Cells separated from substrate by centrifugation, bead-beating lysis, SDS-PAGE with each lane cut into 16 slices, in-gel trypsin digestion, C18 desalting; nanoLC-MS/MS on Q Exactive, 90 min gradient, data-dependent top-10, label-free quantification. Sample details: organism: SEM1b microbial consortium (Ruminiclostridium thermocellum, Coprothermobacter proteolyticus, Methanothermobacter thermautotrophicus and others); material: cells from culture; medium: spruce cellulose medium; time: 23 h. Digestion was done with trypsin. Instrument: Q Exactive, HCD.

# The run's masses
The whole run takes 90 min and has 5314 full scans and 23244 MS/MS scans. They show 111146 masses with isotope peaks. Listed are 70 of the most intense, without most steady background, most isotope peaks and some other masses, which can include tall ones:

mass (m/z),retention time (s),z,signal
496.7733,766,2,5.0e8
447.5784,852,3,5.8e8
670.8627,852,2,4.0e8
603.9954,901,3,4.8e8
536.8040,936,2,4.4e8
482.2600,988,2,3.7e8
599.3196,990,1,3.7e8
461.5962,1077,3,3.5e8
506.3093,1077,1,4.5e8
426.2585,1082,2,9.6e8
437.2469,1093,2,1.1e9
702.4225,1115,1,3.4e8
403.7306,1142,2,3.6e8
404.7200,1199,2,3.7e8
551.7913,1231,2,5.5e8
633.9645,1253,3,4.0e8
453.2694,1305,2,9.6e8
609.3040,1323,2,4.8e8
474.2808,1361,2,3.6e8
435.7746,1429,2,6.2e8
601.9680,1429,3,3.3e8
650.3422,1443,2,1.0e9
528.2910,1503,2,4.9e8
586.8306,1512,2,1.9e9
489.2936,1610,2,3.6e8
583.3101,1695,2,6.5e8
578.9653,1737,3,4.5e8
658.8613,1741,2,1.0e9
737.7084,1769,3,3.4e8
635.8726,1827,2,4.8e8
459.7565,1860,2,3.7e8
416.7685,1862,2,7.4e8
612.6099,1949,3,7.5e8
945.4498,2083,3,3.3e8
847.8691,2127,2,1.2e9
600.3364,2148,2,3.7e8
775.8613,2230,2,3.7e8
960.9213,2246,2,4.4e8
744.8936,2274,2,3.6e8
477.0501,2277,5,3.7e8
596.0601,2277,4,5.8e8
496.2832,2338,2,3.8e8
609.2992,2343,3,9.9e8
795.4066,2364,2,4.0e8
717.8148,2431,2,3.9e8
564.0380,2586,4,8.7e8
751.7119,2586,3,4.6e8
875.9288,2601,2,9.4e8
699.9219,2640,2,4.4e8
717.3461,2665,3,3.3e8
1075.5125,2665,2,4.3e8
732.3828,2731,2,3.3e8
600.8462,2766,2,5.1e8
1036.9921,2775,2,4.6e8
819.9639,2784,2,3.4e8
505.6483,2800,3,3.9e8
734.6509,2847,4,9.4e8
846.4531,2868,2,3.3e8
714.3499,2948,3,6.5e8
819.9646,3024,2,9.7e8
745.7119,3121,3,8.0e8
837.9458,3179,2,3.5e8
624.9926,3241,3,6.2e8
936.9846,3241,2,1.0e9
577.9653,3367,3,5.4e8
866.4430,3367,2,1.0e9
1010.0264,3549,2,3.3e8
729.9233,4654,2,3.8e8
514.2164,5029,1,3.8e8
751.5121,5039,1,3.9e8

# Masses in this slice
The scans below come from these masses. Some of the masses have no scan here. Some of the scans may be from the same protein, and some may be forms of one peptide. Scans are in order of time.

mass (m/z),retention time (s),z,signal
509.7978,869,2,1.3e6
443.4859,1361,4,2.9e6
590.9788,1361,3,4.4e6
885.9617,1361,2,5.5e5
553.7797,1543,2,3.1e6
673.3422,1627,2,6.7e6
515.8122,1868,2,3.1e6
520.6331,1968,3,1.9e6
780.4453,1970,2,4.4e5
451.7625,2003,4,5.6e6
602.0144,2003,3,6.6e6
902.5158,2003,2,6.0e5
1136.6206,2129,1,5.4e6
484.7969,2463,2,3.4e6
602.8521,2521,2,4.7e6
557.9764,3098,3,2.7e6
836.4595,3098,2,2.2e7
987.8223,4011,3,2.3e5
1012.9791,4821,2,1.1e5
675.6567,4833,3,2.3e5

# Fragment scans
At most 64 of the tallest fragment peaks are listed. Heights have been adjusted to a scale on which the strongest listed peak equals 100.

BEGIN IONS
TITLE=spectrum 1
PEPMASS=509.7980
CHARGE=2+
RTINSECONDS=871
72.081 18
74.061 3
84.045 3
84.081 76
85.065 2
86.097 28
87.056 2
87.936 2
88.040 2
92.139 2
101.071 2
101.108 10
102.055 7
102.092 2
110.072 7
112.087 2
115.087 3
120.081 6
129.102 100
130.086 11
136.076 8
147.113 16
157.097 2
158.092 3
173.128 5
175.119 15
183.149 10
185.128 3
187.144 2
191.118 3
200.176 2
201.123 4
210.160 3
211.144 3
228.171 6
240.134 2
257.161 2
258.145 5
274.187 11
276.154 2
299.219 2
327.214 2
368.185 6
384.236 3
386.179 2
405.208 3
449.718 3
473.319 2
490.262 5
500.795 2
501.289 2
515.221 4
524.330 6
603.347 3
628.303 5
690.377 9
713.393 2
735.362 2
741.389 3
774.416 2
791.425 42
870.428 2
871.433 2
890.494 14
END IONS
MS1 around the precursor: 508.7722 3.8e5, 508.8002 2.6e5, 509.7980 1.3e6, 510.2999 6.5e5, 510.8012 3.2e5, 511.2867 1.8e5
Ranked matches: {"KVTSISEVR": "confident"}
Marked peaks: 175.119 is y1 +R, 274.187 is y2 +V, 490.262 is y4 +SE, 603.347 is y5 +I, 690.377 is y6 +S, 791.425 is y7 +T, 890.494 is y8 +V, 228.171 is b2 +KV, 158.092 is y1-NH3, 257.161 is y2-NH3, 210.160 is b2-H2O, 211.144 is b2-NH3, 101.108 is a1, 200.176 is a2, 500.795 is parent-H2O++, 501.289 is parent-NH3++, 72.081 is imm(V), 74.061 is imm(T), 84.045 is imm(E-H2O), 84.081 is imm(K-NH3), 86.097 is imm(L/I), 102.055 is imm(E), 112.087 is imm(R-NH3)

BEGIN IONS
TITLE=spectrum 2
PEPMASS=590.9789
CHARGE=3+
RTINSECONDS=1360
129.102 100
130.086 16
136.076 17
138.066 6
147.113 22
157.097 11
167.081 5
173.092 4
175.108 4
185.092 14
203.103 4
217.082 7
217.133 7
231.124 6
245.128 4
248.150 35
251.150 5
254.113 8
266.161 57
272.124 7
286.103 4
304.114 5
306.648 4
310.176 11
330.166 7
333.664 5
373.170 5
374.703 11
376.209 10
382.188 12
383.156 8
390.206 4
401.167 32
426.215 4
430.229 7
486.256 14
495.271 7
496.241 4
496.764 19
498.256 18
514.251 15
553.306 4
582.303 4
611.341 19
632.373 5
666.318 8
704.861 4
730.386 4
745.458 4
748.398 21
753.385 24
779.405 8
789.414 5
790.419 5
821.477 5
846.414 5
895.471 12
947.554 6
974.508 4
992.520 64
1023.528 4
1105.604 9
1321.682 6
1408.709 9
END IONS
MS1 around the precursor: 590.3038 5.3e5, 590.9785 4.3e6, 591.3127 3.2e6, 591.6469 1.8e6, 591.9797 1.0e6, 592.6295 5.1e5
Ranked matches: {"HKPSSELPFHLSTYK": "confident"}
Marked peaks: 147.113 is y1 +K, 310.176 is y2 +Y, 498.256 is y4 +ST, 611.341 is y5 +L, 748.398 is y6 +H, 374.703 is y6++, 895.471 is y7 +F, 992.520 is y8 +P, 496.764 is y8++, 1105.604 is y9 +L, 553.306 is y9++, 1321.682 is y11 +SE, 1408.709 is y12 +S, 704.861 is y12++, 753.385 is y13++ +P, 266.161 is b2 +HK, 666.318 is b6, 333.664 is b6++, 779.405 is b7 +L, 390.206 is b7++, 1023.528 is b9 +PF, 129.102 is y1-H2O, 130.086 is y1-NH3, 730.386 is y6-H2O, 974.508 is y8-H2O, 248.150 is b2-H2O, 157.097 is int PS-CO, 167.081 is int PS-H2O, 185.092 is int PS, 217.082 is int SE, 217.133 is int PF-CO, 245.128 is int PF, 251.150 is int HL, 254.113 is int PSS-H2O, 272.124 is int PSS, 286.103 is int SSE-H2O, 304.114 is int SSE, 330.166 is int SEL, 382.188 is int PFH, 401.167 is int PSSE, 495.271 is int LPFH, 514.251 is int PSSEL, 582.303 is int PFHLS, 136.076 is imm(Y)

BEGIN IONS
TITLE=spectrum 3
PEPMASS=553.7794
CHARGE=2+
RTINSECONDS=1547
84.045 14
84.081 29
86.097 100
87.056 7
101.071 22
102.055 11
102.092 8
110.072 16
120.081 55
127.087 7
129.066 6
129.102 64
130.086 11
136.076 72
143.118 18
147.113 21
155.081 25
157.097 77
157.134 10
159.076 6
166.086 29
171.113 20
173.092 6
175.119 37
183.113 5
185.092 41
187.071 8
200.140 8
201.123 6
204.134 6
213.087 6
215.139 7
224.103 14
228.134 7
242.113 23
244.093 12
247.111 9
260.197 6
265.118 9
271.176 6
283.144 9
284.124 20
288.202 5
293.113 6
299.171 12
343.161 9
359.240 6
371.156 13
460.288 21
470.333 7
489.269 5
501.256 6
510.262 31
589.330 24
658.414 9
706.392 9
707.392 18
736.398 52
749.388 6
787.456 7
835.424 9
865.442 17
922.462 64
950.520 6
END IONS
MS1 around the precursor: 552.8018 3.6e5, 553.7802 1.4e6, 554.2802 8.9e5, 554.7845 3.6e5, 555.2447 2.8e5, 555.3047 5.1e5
Ranked matches: {"SPGEFETALR": "confident"}
Marked peaks: 175.119 is y1 +R, 288.202 is y2 +L, 359.240 is y3 +A, 460.288 is y4 +T, 589.330 is y5 +E, 736.398 is y6 +F, 865.442 is y7 +E, 922.462 is y8 +G, 510.262 is y9++ +P, 185.092 is b2 +SP, 242.113 is b3 +G, 371.156 is b4 +E, 271.176 is y2-NH3, 501.256 is y9-H2O++, 224.103 is b3-H2O, 157.097 is a2, 343.161 is a4, 127.087 is int PG-CO, 155.081 is int PG, 159.076 is int GE-CO, 173.092 is int TA, 187.071 is int GE, 284.124 is int PGE, 84.045 is imm(E-H2O), 86.097 is imm(L/I), 102.055 is imm(E), 120.081 is imm(F)

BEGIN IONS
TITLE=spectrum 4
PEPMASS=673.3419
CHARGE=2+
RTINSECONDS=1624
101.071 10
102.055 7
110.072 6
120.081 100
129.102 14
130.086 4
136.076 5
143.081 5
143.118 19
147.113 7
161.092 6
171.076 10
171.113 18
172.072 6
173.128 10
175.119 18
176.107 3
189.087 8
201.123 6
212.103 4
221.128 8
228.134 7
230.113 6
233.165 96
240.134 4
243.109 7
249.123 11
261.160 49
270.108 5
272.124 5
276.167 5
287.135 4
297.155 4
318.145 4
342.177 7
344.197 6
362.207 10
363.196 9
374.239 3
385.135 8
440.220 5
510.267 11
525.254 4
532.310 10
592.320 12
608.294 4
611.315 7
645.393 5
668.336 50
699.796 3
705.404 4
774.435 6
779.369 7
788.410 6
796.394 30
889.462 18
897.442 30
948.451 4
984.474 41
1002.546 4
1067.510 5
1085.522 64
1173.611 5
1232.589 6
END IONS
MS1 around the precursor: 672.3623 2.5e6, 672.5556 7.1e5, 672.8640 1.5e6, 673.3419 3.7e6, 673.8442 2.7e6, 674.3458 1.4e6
Ranked matches: {"LFTSTQGTFSTR": "confident"}
Marked peaks: 175.119 is y1 +R, 276.167 is y2 +T, 363.196 is y3 +S, 510.267 is y4 +F, 611.315 is y5 +T, 668.336 is y6 +G, 796.394 is y7 +Q, 897.442 is y8 +T, 984.474 is y9 +S, 1085.522 is y10 +T, 1232.589 is y11 +F, 261.160 is b2 +LF, 362.207 is b3 +T, 779.369 is y7-NH3, 440.220 is y8-H2O++, 1067.510 is y10-H2O, 344.197 is b3-H2O, 233.165 is a2, 161.092 is int TS-CO, 171.076 is int TS-H2O, 189.087 is int TS, 212.103 is int TQ-H2O, 221.128 is int FT-CO, 230.113 is int TQ, 249.123 is int FT, 287.135 is int TQG, 101.071 is imm(Q), 120.081 is imm(F)

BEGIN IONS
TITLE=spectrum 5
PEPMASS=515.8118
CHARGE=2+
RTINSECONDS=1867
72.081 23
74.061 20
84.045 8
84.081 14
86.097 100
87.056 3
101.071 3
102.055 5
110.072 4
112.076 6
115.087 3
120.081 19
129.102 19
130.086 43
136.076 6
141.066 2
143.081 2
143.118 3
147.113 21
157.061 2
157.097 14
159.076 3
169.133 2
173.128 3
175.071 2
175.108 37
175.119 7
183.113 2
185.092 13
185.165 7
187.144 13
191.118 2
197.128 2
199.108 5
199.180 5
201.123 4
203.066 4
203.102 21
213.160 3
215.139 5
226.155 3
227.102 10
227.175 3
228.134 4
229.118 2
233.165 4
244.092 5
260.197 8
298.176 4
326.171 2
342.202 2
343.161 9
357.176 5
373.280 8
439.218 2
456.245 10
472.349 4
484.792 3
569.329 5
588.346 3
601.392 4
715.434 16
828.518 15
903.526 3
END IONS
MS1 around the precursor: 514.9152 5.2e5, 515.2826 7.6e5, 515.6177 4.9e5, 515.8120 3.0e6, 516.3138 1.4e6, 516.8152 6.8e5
Ranked matches: {"TTLNEVLIK": "confident"}
Marked peaks: 147.113 is y1 +K, 260.197 is y2 +I, 373.280 is y3 +L, 472.349 is y4 +V, 601.392 is y5 +E, 715.434 is y6 +N, 828.518 is y7 +L, 203.102 is b2 +TT, 129.102 is y1-H2O, 130.086 is y1-NH3, 185.092 is b2-H2O, 298.176 is b3-H2O, 74.061 is a1, 175.108 is a2, 185.165 is int VL-CO, 187.144 is int TL-CO, 197.128 is int TL-H2O, 199.180 is int LI-CO, 201.123 is int EV-CO, 213.160 is int VL, 215.139 is int TL, 227.175 is int LI, 228.134 is int LN, 229.118 is int EV, 244.092 is int NE, 342.202 is int EVL, 343.161 is int NEV, 357.176 is int LNE, 456.245 is int LNEV, 72.081 is imm(V), 84.045 is imm(E-H2O), 84.081 is imm(K-NH3), 86.097 is imm(L/I), 87.056 is imm(N), 102.055 is imm(E)

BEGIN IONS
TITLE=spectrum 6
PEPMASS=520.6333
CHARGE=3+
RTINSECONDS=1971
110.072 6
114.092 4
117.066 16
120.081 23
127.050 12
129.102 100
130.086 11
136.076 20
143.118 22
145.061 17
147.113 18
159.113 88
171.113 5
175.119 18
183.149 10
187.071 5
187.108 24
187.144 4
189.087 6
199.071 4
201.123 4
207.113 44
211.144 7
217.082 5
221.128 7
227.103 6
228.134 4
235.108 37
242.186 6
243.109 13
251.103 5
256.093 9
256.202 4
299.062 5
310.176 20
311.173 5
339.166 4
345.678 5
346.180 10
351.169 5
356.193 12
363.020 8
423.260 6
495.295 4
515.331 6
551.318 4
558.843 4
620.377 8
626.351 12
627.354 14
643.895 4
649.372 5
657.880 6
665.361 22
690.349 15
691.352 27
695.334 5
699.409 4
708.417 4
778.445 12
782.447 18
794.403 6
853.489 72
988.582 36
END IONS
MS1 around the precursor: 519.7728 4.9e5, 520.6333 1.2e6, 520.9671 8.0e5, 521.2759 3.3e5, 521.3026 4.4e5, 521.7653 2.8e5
Ranked matches: {"GSEGLKPIINQIYK": "confident"}
Marked peaks: 147.113 is y1 +K, 310.176 is y2 +Y, 423.260 is y3 +I, 551.318 is y4 +Q, 665.361 is y5 +N, 778.445 is y6 +I, 988.582 is y8 +PI, 558.843 is y9++ +K, 643.895 is y11++ +GL, 708.417 is y12++ +E, 145.061 is b2 +GS, 782.447 is b8, 129.102 is y1-H2O, 130.086 is y1-NH3, 699.409 is y12-H2O++, 127.050 is b2-H2O, 256.093 is b3-H2O, 117.066 is a2, 356.193 is int INQ, 136.076 is imm(Y)

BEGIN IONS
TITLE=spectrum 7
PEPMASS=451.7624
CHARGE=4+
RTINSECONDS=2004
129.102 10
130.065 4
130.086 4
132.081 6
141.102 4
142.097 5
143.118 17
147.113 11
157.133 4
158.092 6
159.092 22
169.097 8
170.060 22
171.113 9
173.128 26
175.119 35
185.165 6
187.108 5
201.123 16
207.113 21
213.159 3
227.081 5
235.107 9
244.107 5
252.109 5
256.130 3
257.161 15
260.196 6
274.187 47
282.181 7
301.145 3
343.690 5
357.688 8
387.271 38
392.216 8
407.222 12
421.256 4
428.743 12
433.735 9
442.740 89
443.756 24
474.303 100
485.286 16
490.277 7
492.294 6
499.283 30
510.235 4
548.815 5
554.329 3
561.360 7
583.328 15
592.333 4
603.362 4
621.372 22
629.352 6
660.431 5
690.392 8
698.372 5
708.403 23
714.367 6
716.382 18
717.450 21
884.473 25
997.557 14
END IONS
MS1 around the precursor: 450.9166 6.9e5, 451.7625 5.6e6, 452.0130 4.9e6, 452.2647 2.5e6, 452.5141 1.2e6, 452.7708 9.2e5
Ranked matches: {"AVLHAHSPALVSFSIVR": "confident"}
Marked peaks: 175.119 is y1 +R, 274.187 is y2 +V, 387.271 is y3 +I, 474.303 is y4 +S, 621.372 is y5 +F, 708.403 is y6 +S, 171.113 is b2 +AV, 421.256 is b4 +LH, 492.294 is b5 +A, 629.352 is b6 +H, 716.382 is b7 +S, 407.222 is b8++ +P, 884.473 is b9 +A, 442.740 is b9++, 997.557 is b10 +L, 499.283 is b10++, 548.815 is b11++ +V, 592.333 is b12++ +S, 158.092 is y1-NH3, 257.161 is y2-NH3, 603.362 is y5-H2O, 690.392 is y6-H2O, 698.372 is b7-H2O, 433.735 is b9-H2O++, 490.277 is b10-H2O++, 583.328 is b12-H2O++, 143.118 is a2, 141.102 is int PA-CO, 169.097 is int PA, 173.128 is int SI-CO, 185.165 is int VL-CO, 187.108 is int VS, 201.123 is int SI, 207.113 is int SF-CO, 213.159 is int VL, 235.107 is int SF, 256.130 is int SPA, 282.181 is int PAL

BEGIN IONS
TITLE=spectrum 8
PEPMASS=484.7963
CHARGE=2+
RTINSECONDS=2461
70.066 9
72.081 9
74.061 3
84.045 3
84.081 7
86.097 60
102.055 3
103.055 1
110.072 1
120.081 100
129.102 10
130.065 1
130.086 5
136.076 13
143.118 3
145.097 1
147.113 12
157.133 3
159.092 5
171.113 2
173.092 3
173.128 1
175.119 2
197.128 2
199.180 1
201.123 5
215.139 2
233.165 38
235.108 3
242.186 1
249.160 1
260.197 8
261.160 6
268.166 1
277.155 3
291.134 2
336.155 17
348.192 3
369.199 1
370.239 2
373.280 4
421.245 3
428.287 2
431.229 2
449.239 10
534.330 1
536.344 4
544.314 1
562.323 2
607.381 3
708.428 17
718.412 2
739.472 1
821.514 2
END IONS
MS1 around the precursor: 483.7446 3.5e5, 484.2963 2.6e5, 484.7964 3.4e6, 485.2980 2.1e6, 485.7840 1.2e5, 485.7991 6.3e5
Ranked matches: {"FLTAYLIK": "confident"}
Marked peaks: 147.113 is y1 +K, 260.197 is y2 +I, 373.280 is y3 +L, 536.344 is y4 +Y, 607.381 is y5 +A, 708.428 is y6 +T, 821.514 is y7 +L, 261.160 is b2 +FL, 129.102 is y1-H2O, 130.086 is y1-NH3, 242.186 is y2-H2O, 233.165 is a2, 145.097 is int TA-CO, 173.092 is int TA, 197.128 is int LT-H2O, 215.139 is int LT, 235.108 is int AY, 249.160 is int YL-CO, 277.155 is int YL, 336.155 is int TAY, 348.192 is int AYL, 449.239 is int LTAY, 74.061 is imm(T), 84.081 is imm(K-NH3), 86.097 is imm(L/I), 120.081 is imm(F), 136.076 is imm(Y)

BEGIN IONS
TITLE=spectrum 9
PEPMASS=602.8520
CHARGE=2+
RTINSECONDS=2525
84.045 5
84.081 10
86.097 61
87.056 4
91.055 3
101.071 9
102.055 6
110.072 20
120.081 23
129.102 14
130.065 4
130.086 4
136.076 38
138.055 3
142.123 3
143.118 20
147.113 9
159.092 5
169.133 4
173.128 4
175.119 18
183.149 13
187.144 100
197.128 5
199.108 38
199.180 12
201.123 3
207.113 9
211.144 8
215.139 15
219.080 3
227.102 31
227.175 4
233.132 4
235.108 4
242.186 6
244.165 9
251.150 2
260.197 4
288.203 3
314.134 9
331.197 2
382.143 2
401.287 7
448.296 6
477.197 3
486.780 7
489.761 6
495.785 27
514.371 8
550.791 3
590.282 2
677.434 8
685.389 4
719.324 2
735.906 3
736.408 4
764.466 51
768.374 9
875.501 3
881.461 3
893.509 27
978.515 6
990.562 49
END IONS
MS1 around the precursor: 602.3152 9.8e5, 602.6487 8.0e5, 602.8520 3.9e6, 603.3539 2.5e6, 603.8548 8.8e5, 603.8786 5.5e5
Ranked matches: {"TIPESYILLR": "confident"}
Marked peaks: 175.119 is y1 +R, 288.203 is y2 +L, 401.287 is y3 +L, 514.371 is y4 +I, 677.434 is y5 +Y, 764.466 is y6 +S, 893.509 is y7 +E, 990.562 is y8 +P, 495.785 is y8++, 215.139 is b2 +TI, 875.501 is y7-H2O, 486.780 is y8-H2O++, 197.128 is b2-H2O, 187.144 is a2, 183.149 is int IP-CO, 199.108 is int PE-CO, 199.180 is int IL-CO, 211.144 is int IP, 227.102 is int PE, 227.175 is int IL, 314.134 is int PES, 477.197 is int PESY, 590.282 is int PESYI, 84.045 is imm(E-H2O), 86.097 is imm(L/I), 102.055 is imm(E), 136.076 is imm(Y)

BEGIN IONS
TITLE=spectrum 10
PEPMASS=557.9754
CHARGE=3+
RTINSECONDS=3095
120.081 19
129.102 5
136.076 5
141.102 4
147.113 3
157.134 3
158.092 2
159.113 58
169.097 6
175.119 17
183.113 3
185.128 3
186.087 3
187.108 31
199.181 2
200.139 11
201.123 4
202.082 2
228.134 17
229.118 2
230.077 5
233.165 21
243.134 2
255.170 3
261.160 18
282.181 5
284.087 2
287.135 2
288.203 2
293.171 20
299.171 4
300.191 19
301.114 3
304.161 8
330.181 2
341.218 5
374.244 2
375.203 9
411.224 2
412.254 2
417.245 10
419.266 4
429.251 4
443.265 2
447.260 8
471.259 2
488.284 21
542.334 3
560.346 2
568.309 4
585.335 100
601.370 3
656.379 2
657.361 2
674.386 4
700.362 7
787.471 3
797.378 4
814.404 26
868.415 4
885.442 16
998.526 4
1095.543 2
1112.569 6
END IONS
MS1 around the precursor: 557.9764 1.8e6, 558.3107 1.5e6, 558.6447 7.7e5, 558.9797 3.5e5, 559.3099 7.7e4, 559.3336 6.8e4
Ranked matches: {"TVVFINLANDPAIER": "leaning"}
Marked peaks: 175.119 is y1 +R, 304.161 is y2 +E, 417.245 is y3 +I, 488.284 is y4 +A, 585.335 is y5 +P, 293.171 is y5++, 700.362 is y6 +D, 814.404 is y7 +N, 885.442 is y8 +A, 998.526 is y9 +L, 1112.569 is y10 +N, 201.123 is b2 +TV, 300.191 is b3 +V, 447.260 is b4 +F, 560.346 is b5 +I, 674.386 is b6 +N, 787.471 is b7 +L, 158.092 is y1-NH3, 287.135 is y2-NH3, 471.259 is y4-NH3, 568.309 is y5-NH3, 797.378 is y7-NH3, 868.415 is y8-NH3, 1095.543 is y10-NH3, 183.113 is b2-H2O, 282.181 is b3-H2O, 429.251 is b4-H2O, 542.334 is b5-H2O, 656.379 is b6-H2O, 657.361 is b6-NH3, 419.266 is a4, 141.102 is int PA-CO, 157.134 is int LA-CO, 169.097 is int PA, 185.128 is int LA, 186.087 is int AN, 200.139 is int IN-CO, 202.082 is int ND-CO, 228.134 is int IN, 230.077 is int ND, 233.165 is int FI-CO, 243.134 is int IE, 261.160 is int FI, 299.171 is int NLA, 301.114 is int AND, 341.218 is int INL, 375.203 is int FIN, 411.224 is int PAIE, 412.254 is int INLA, 120.081 is imm(F)

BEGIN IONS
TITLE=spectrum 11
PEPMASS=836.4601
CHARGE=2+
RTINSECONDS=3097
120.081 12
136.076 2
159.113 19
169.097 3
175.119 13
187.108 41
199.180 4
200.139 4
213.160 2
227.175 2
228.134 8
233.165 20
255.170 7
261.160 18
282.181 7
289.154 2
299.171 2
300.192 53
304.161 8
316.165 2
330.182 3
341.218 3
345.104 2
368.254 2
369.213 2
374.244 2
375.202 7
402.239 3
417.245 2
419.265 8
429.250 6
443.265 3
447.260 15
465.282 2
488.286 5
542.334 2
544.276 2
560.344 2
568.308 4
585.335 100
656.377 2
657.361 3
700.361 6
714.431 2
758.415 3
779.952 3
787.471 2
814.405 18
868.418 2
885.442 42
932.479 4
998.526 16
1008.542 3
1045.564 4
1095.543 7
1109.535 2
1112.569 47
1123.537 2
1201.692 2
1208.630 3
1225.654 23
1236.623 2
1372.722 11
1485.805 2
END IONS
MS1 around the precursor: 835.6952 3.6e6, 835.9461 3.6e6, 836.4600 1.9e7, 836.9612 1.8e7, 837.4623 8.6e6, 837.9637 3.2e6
Ranked matches: {"TVVFINLANDPAIER": "leaning"}
Marked peaks: 175.119 is y1 +R, 304.161 is y2 +E, 417.245 is y3 +I, 488.286 is y4 +A, 585.335 is y5 +P, 700.361 is y6 +D, 814.405 is y7 +N, 885.442 is y8 +A, 998.526 is y9 +L, 1112.569 is y10 +N, 1225.654 is y11 +I, 1372.722 is y12 +F, 300.192 is b3 +TVV, 447.260 is b4 +F, 560.344 is b5 +I, 787.471 is b7 +NL, 568.308 is y5-NH3, 868.418 is y8-NH3, 1095.543 is y10-NH3, 1208.630 is y11-NH3, 282.181 is b3-H2O, 429.250 is b4-H2O, 542.334 is b5-H2O, 656.377 is b6-H2O, 657.361 is b6-NH3, 419.265 is a4, 169.097 is int PA, 200.139 is int IN-CO, 228.134 is int IN, 233.165 is int FI-CO, 261.160 is int FI, 299.171 is int NLA, 341.218 is int INL, 375.202 is int FIN, 120.081 is imm(F)

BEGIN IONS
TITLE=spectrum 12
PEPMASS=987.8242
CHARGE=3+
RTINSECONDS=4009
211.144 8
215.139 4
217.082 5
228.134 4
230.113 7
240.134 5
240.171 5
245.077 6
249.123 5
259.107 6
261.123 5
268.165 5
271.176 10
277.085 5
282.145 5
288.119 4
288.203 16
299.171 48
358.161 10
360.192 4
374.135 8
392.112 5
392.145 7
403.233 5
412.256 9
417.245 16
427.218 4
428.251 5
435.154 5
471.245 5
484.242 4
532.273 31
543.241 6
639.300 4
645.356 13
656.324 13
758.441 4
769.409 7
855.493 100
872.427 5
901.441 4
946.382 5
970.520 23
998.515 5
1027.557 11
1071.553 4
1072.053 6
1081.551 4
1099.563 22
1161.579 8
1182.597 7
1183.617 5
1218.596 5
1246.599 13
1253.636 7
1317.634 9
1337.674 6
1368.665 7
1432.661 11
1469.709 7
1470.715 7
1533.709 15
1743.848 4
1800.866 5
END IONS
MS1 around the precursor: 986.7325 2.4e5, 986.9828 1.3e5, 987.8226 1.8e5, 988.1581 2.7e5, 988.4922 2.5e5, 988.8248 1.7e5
Ranked matches: {"NALIDEITQYGPITDAM(+15.99)EDPLIDEIR": "confident"}
Marked peaks: 288.203 is y2 +IR, 417.245 is y3 +E, 532.273 is y4 +D, 645.356 is y5 +I, 758.441 is y6 +L, 855.493 is y7 +P, 428.251 is y7++, 970.520 is y8 +D, 1099.563 is y9 +E, 1246.599 is y10 +M(+15.99), 1317.634 is y11 +A, 1432.661 is y12 +D, 1533.709 is y13 +T, 1743.848 is y15 +PI, 872.427 is y15++, 1800.866 is y16 +G, 299.171 is b3 +NAL, 412.256 is b4 +I, 656.324 is b6 +DE, 769.409 is b7 +I, 998.515 is b9 +TQ, 1161.579 is b10 +Y, 1218.596 is b11 +G, 1081.551 is y9-H2O, 1182.597 is y10-CH4SO, 1253.636 is y11-CH4SO, 1368.665 is y12-CH4SO, 1469.709 is y13-CH4SO, 282.145 is b3-NH3, 639.300 is b6-NH3, 271.176 is a3, 211.144 is int PI, 215.139 is int IT, 217.082 is int TD, 230.113 is int TQ, 245.077 is int DE, 268.165 is int GPI, 277.085 is int M(+15.99)E, 288.119 is int TDA, 358.161 is int IDE, 392.112 is int M(+15.99)ED, 427.218 is int PITD, 435.154 is int TDAM(+15.99), 471.245 is int LIDE, 1470.715 is y13-CH4SO isotope

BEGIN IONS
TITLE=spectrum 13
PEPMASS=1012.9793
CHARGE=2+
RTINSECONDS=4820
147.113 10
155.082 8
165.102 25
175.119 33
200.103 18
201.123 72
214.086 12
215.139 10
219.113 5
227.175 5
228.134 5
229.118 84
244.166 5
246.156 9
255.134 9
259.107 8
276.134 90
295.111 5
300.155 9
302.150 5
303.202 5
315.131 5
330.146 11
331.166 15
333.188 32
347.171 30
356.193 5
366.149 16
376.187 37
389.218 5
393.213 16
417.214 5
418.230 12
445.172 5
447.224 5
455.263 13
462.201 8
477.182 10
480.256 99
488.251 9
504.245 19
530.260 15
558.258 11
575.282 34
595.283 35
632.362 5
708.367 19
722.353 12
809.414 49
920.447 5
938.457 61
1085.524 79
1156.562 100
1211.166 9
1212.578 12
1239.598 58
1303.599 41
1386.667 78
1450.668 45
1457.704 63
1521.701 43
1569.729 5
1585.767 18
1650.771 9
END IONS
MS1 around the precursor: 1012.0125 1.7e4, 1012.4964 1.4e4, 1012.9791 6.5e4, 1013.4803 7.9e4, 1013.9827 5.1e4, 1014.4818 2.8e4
Ranked matches: {"DLFQAFM(+15.99)AFETLDFSAR": "confident"}
Marked peaks: 175.119 is y1 +R, 246.156 is y2 +A, 333.188 is y3 +S, 480.256 is y4 +F, 595.283 is y5 +D, 708.367 is y6 +L, 809.414 is y7 +T, 938.457 is y8 +E, 1085.524 is y9 +F, 1156.562 is y10 +A, 1303.599 is y11 +M(+15.99), 1450.668 is y12 +F, 1521.701 is y13 +A, 229.118 is b2 +DL, 376.187 is b3 +F, 504.245 is b4 +Q, 575.282 is b5 +A, 722.353 is b6 +F, 920.447 is y8-H2O, 1239.598 is y11-CH4SO, 1386.667 is y12-CH4SO, 1457.704 is y13-CH4SO, 1585.767 is y14-CH4SO, 558.258 is b5-NH3, 201.123 is a2, 200.103 is int QA, 215.139 is int TL, 219.113 is int AF, 276.134 is int FQ, 295.111 is int FM(+15.99), 347.171 is int FQA, 366.149 is int AFM(+15.99), 389.218 is int LFQ

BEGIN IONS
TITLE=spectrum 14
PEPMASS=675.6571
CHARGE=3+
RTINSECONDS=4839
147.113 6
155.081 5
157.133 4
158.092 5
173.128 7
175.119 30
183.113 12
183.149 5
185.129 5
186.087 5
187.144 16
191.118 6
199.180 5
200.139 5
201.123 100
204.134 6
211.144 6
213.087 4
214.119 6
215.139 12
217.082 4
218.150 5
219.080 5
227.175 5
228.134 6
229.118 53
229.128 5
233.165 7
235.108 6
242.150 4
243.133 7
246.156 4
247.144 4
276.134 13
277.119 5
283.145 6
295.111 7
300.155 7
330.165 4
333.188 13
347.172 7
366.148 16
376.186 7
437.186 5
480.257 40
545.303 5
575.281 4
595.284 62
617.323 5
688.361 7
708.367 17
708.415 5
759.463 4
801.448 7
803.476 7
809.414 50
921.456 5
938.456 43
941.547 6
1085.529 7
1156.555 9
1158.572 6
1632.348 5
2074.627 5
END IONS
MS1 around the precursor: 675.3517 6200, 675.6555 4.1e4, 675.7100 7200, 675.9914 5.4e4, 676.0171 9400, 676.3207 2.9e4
The same neutral mass as scan 13, in a different charge state and at about the same time. Recurring here: that scan's y3, y4, y5, y6, y7, y8, y9 and y10.
Ranked matches: {"DLFQAFM(+15.99)AFETLDFSAR": "confident"}
Marked peaks: 175.119 is y1 +R, 246.156 is y2 +A, 333.188 is y3 +S, 480.257 is y4 +F, 595.284 is y5 +D, 708.367 is y6 +L, 809.414 is y7 +T, 938.456 is y8 +E, 1085.529 is y9 +F, 1156.555 is y10 +A, 229.118 is b2 +DL, 376.186 is b3 +F, 575.281 is b5 +QA, 158.092 is y1-NH3, 229.128 is y2-NH3, 201.123 is a2, 187.144 is int TL-CO, 215.139 is int TL, 219.080 is int M(+15.99)A, 235.108 is int FS, 276.134 is int FQ, 277.119 is int FE, 295.111 is int FM(+15.99), 330.165 is int TLD, 347.172 is int FQA, 366.148 is int AFM(+15.99), 437.186 is int AFM(+15.99)A

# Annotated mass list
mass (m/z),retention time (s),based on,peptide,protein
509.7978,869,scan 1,KVTSISEVR,Type II secretion system protein E (A3DD35)
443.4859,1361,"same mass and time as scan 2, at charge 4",HKPSSELPFHLSTYK,fucA
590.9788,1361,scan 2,HKPSSELPFHLSTYK,fucA
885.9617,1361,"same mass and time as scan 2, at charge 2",HKPSSELPFHLSTYK,fucA
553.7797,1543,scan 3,SPGEFETALR,Type II secretion system protein E (A3DD35)
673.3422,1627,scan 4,LFTSTQGTFSTR,fucA
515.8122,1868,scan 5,TTLNEVLIK,Type II secretion system protein E (A3DD35)
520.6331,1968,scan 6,GSEGLKPIINQIYK,Type II secretion system protein E (A3DD35)
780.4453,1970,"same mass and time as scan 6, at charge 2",GSEGLKPIINQIYK,Type II secretion system protein E (A3DD35)
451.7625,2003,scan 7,AVLHAHSPALVSFSIVR,fucA
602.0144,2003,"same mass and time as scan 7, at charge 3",AVLHAHSPALVSFSIVR,fucA
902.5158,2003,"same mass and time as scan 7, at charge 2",AVLHAHSPALVSFSIVR,fucA
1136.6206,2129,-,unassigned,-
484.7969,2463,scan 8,FLTAYLIK,Type II secretion system protein E (A3DD35)
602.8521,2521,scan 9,TIPESYILLR,fucA
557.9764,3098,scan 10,TVVFINLANDPAIER (uncertain),-
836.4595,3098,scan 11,TVVFINLANDPAIER (uncertain),-
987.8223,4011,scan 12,NALIDEITQYGPITDAM(+15.99)EDPLIDEIR,Type II secretion system protein E (A3DD35)
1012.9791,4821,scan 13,DLFQAFM(+15.99)AFETLDFSAR,fucA
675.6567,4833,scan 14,DLFQAFM(+15.99)AFETLDFSAR,fucA

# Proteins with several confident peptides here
- Scans 1, 3, 5, 6, 8 and 12: 6 peptides of Type II secretion system protein E (Cthe_0629, A3DD35, Acetivibrio thermocellus). These scans cover residues 90-115, 240-248, 322-331, 355-362 and 393-415 of its 481 residues.
- Scans 2, 4, 7, 9, 13 and 14: 5 peptides of L-fuculose phosphate aldolase FucA (fucA, L7VR51, Thermoclostridium stercorarium). These scans cover residues 71-85, 92-108, 167-183, 244-255 and 334-343 of its 429 residues.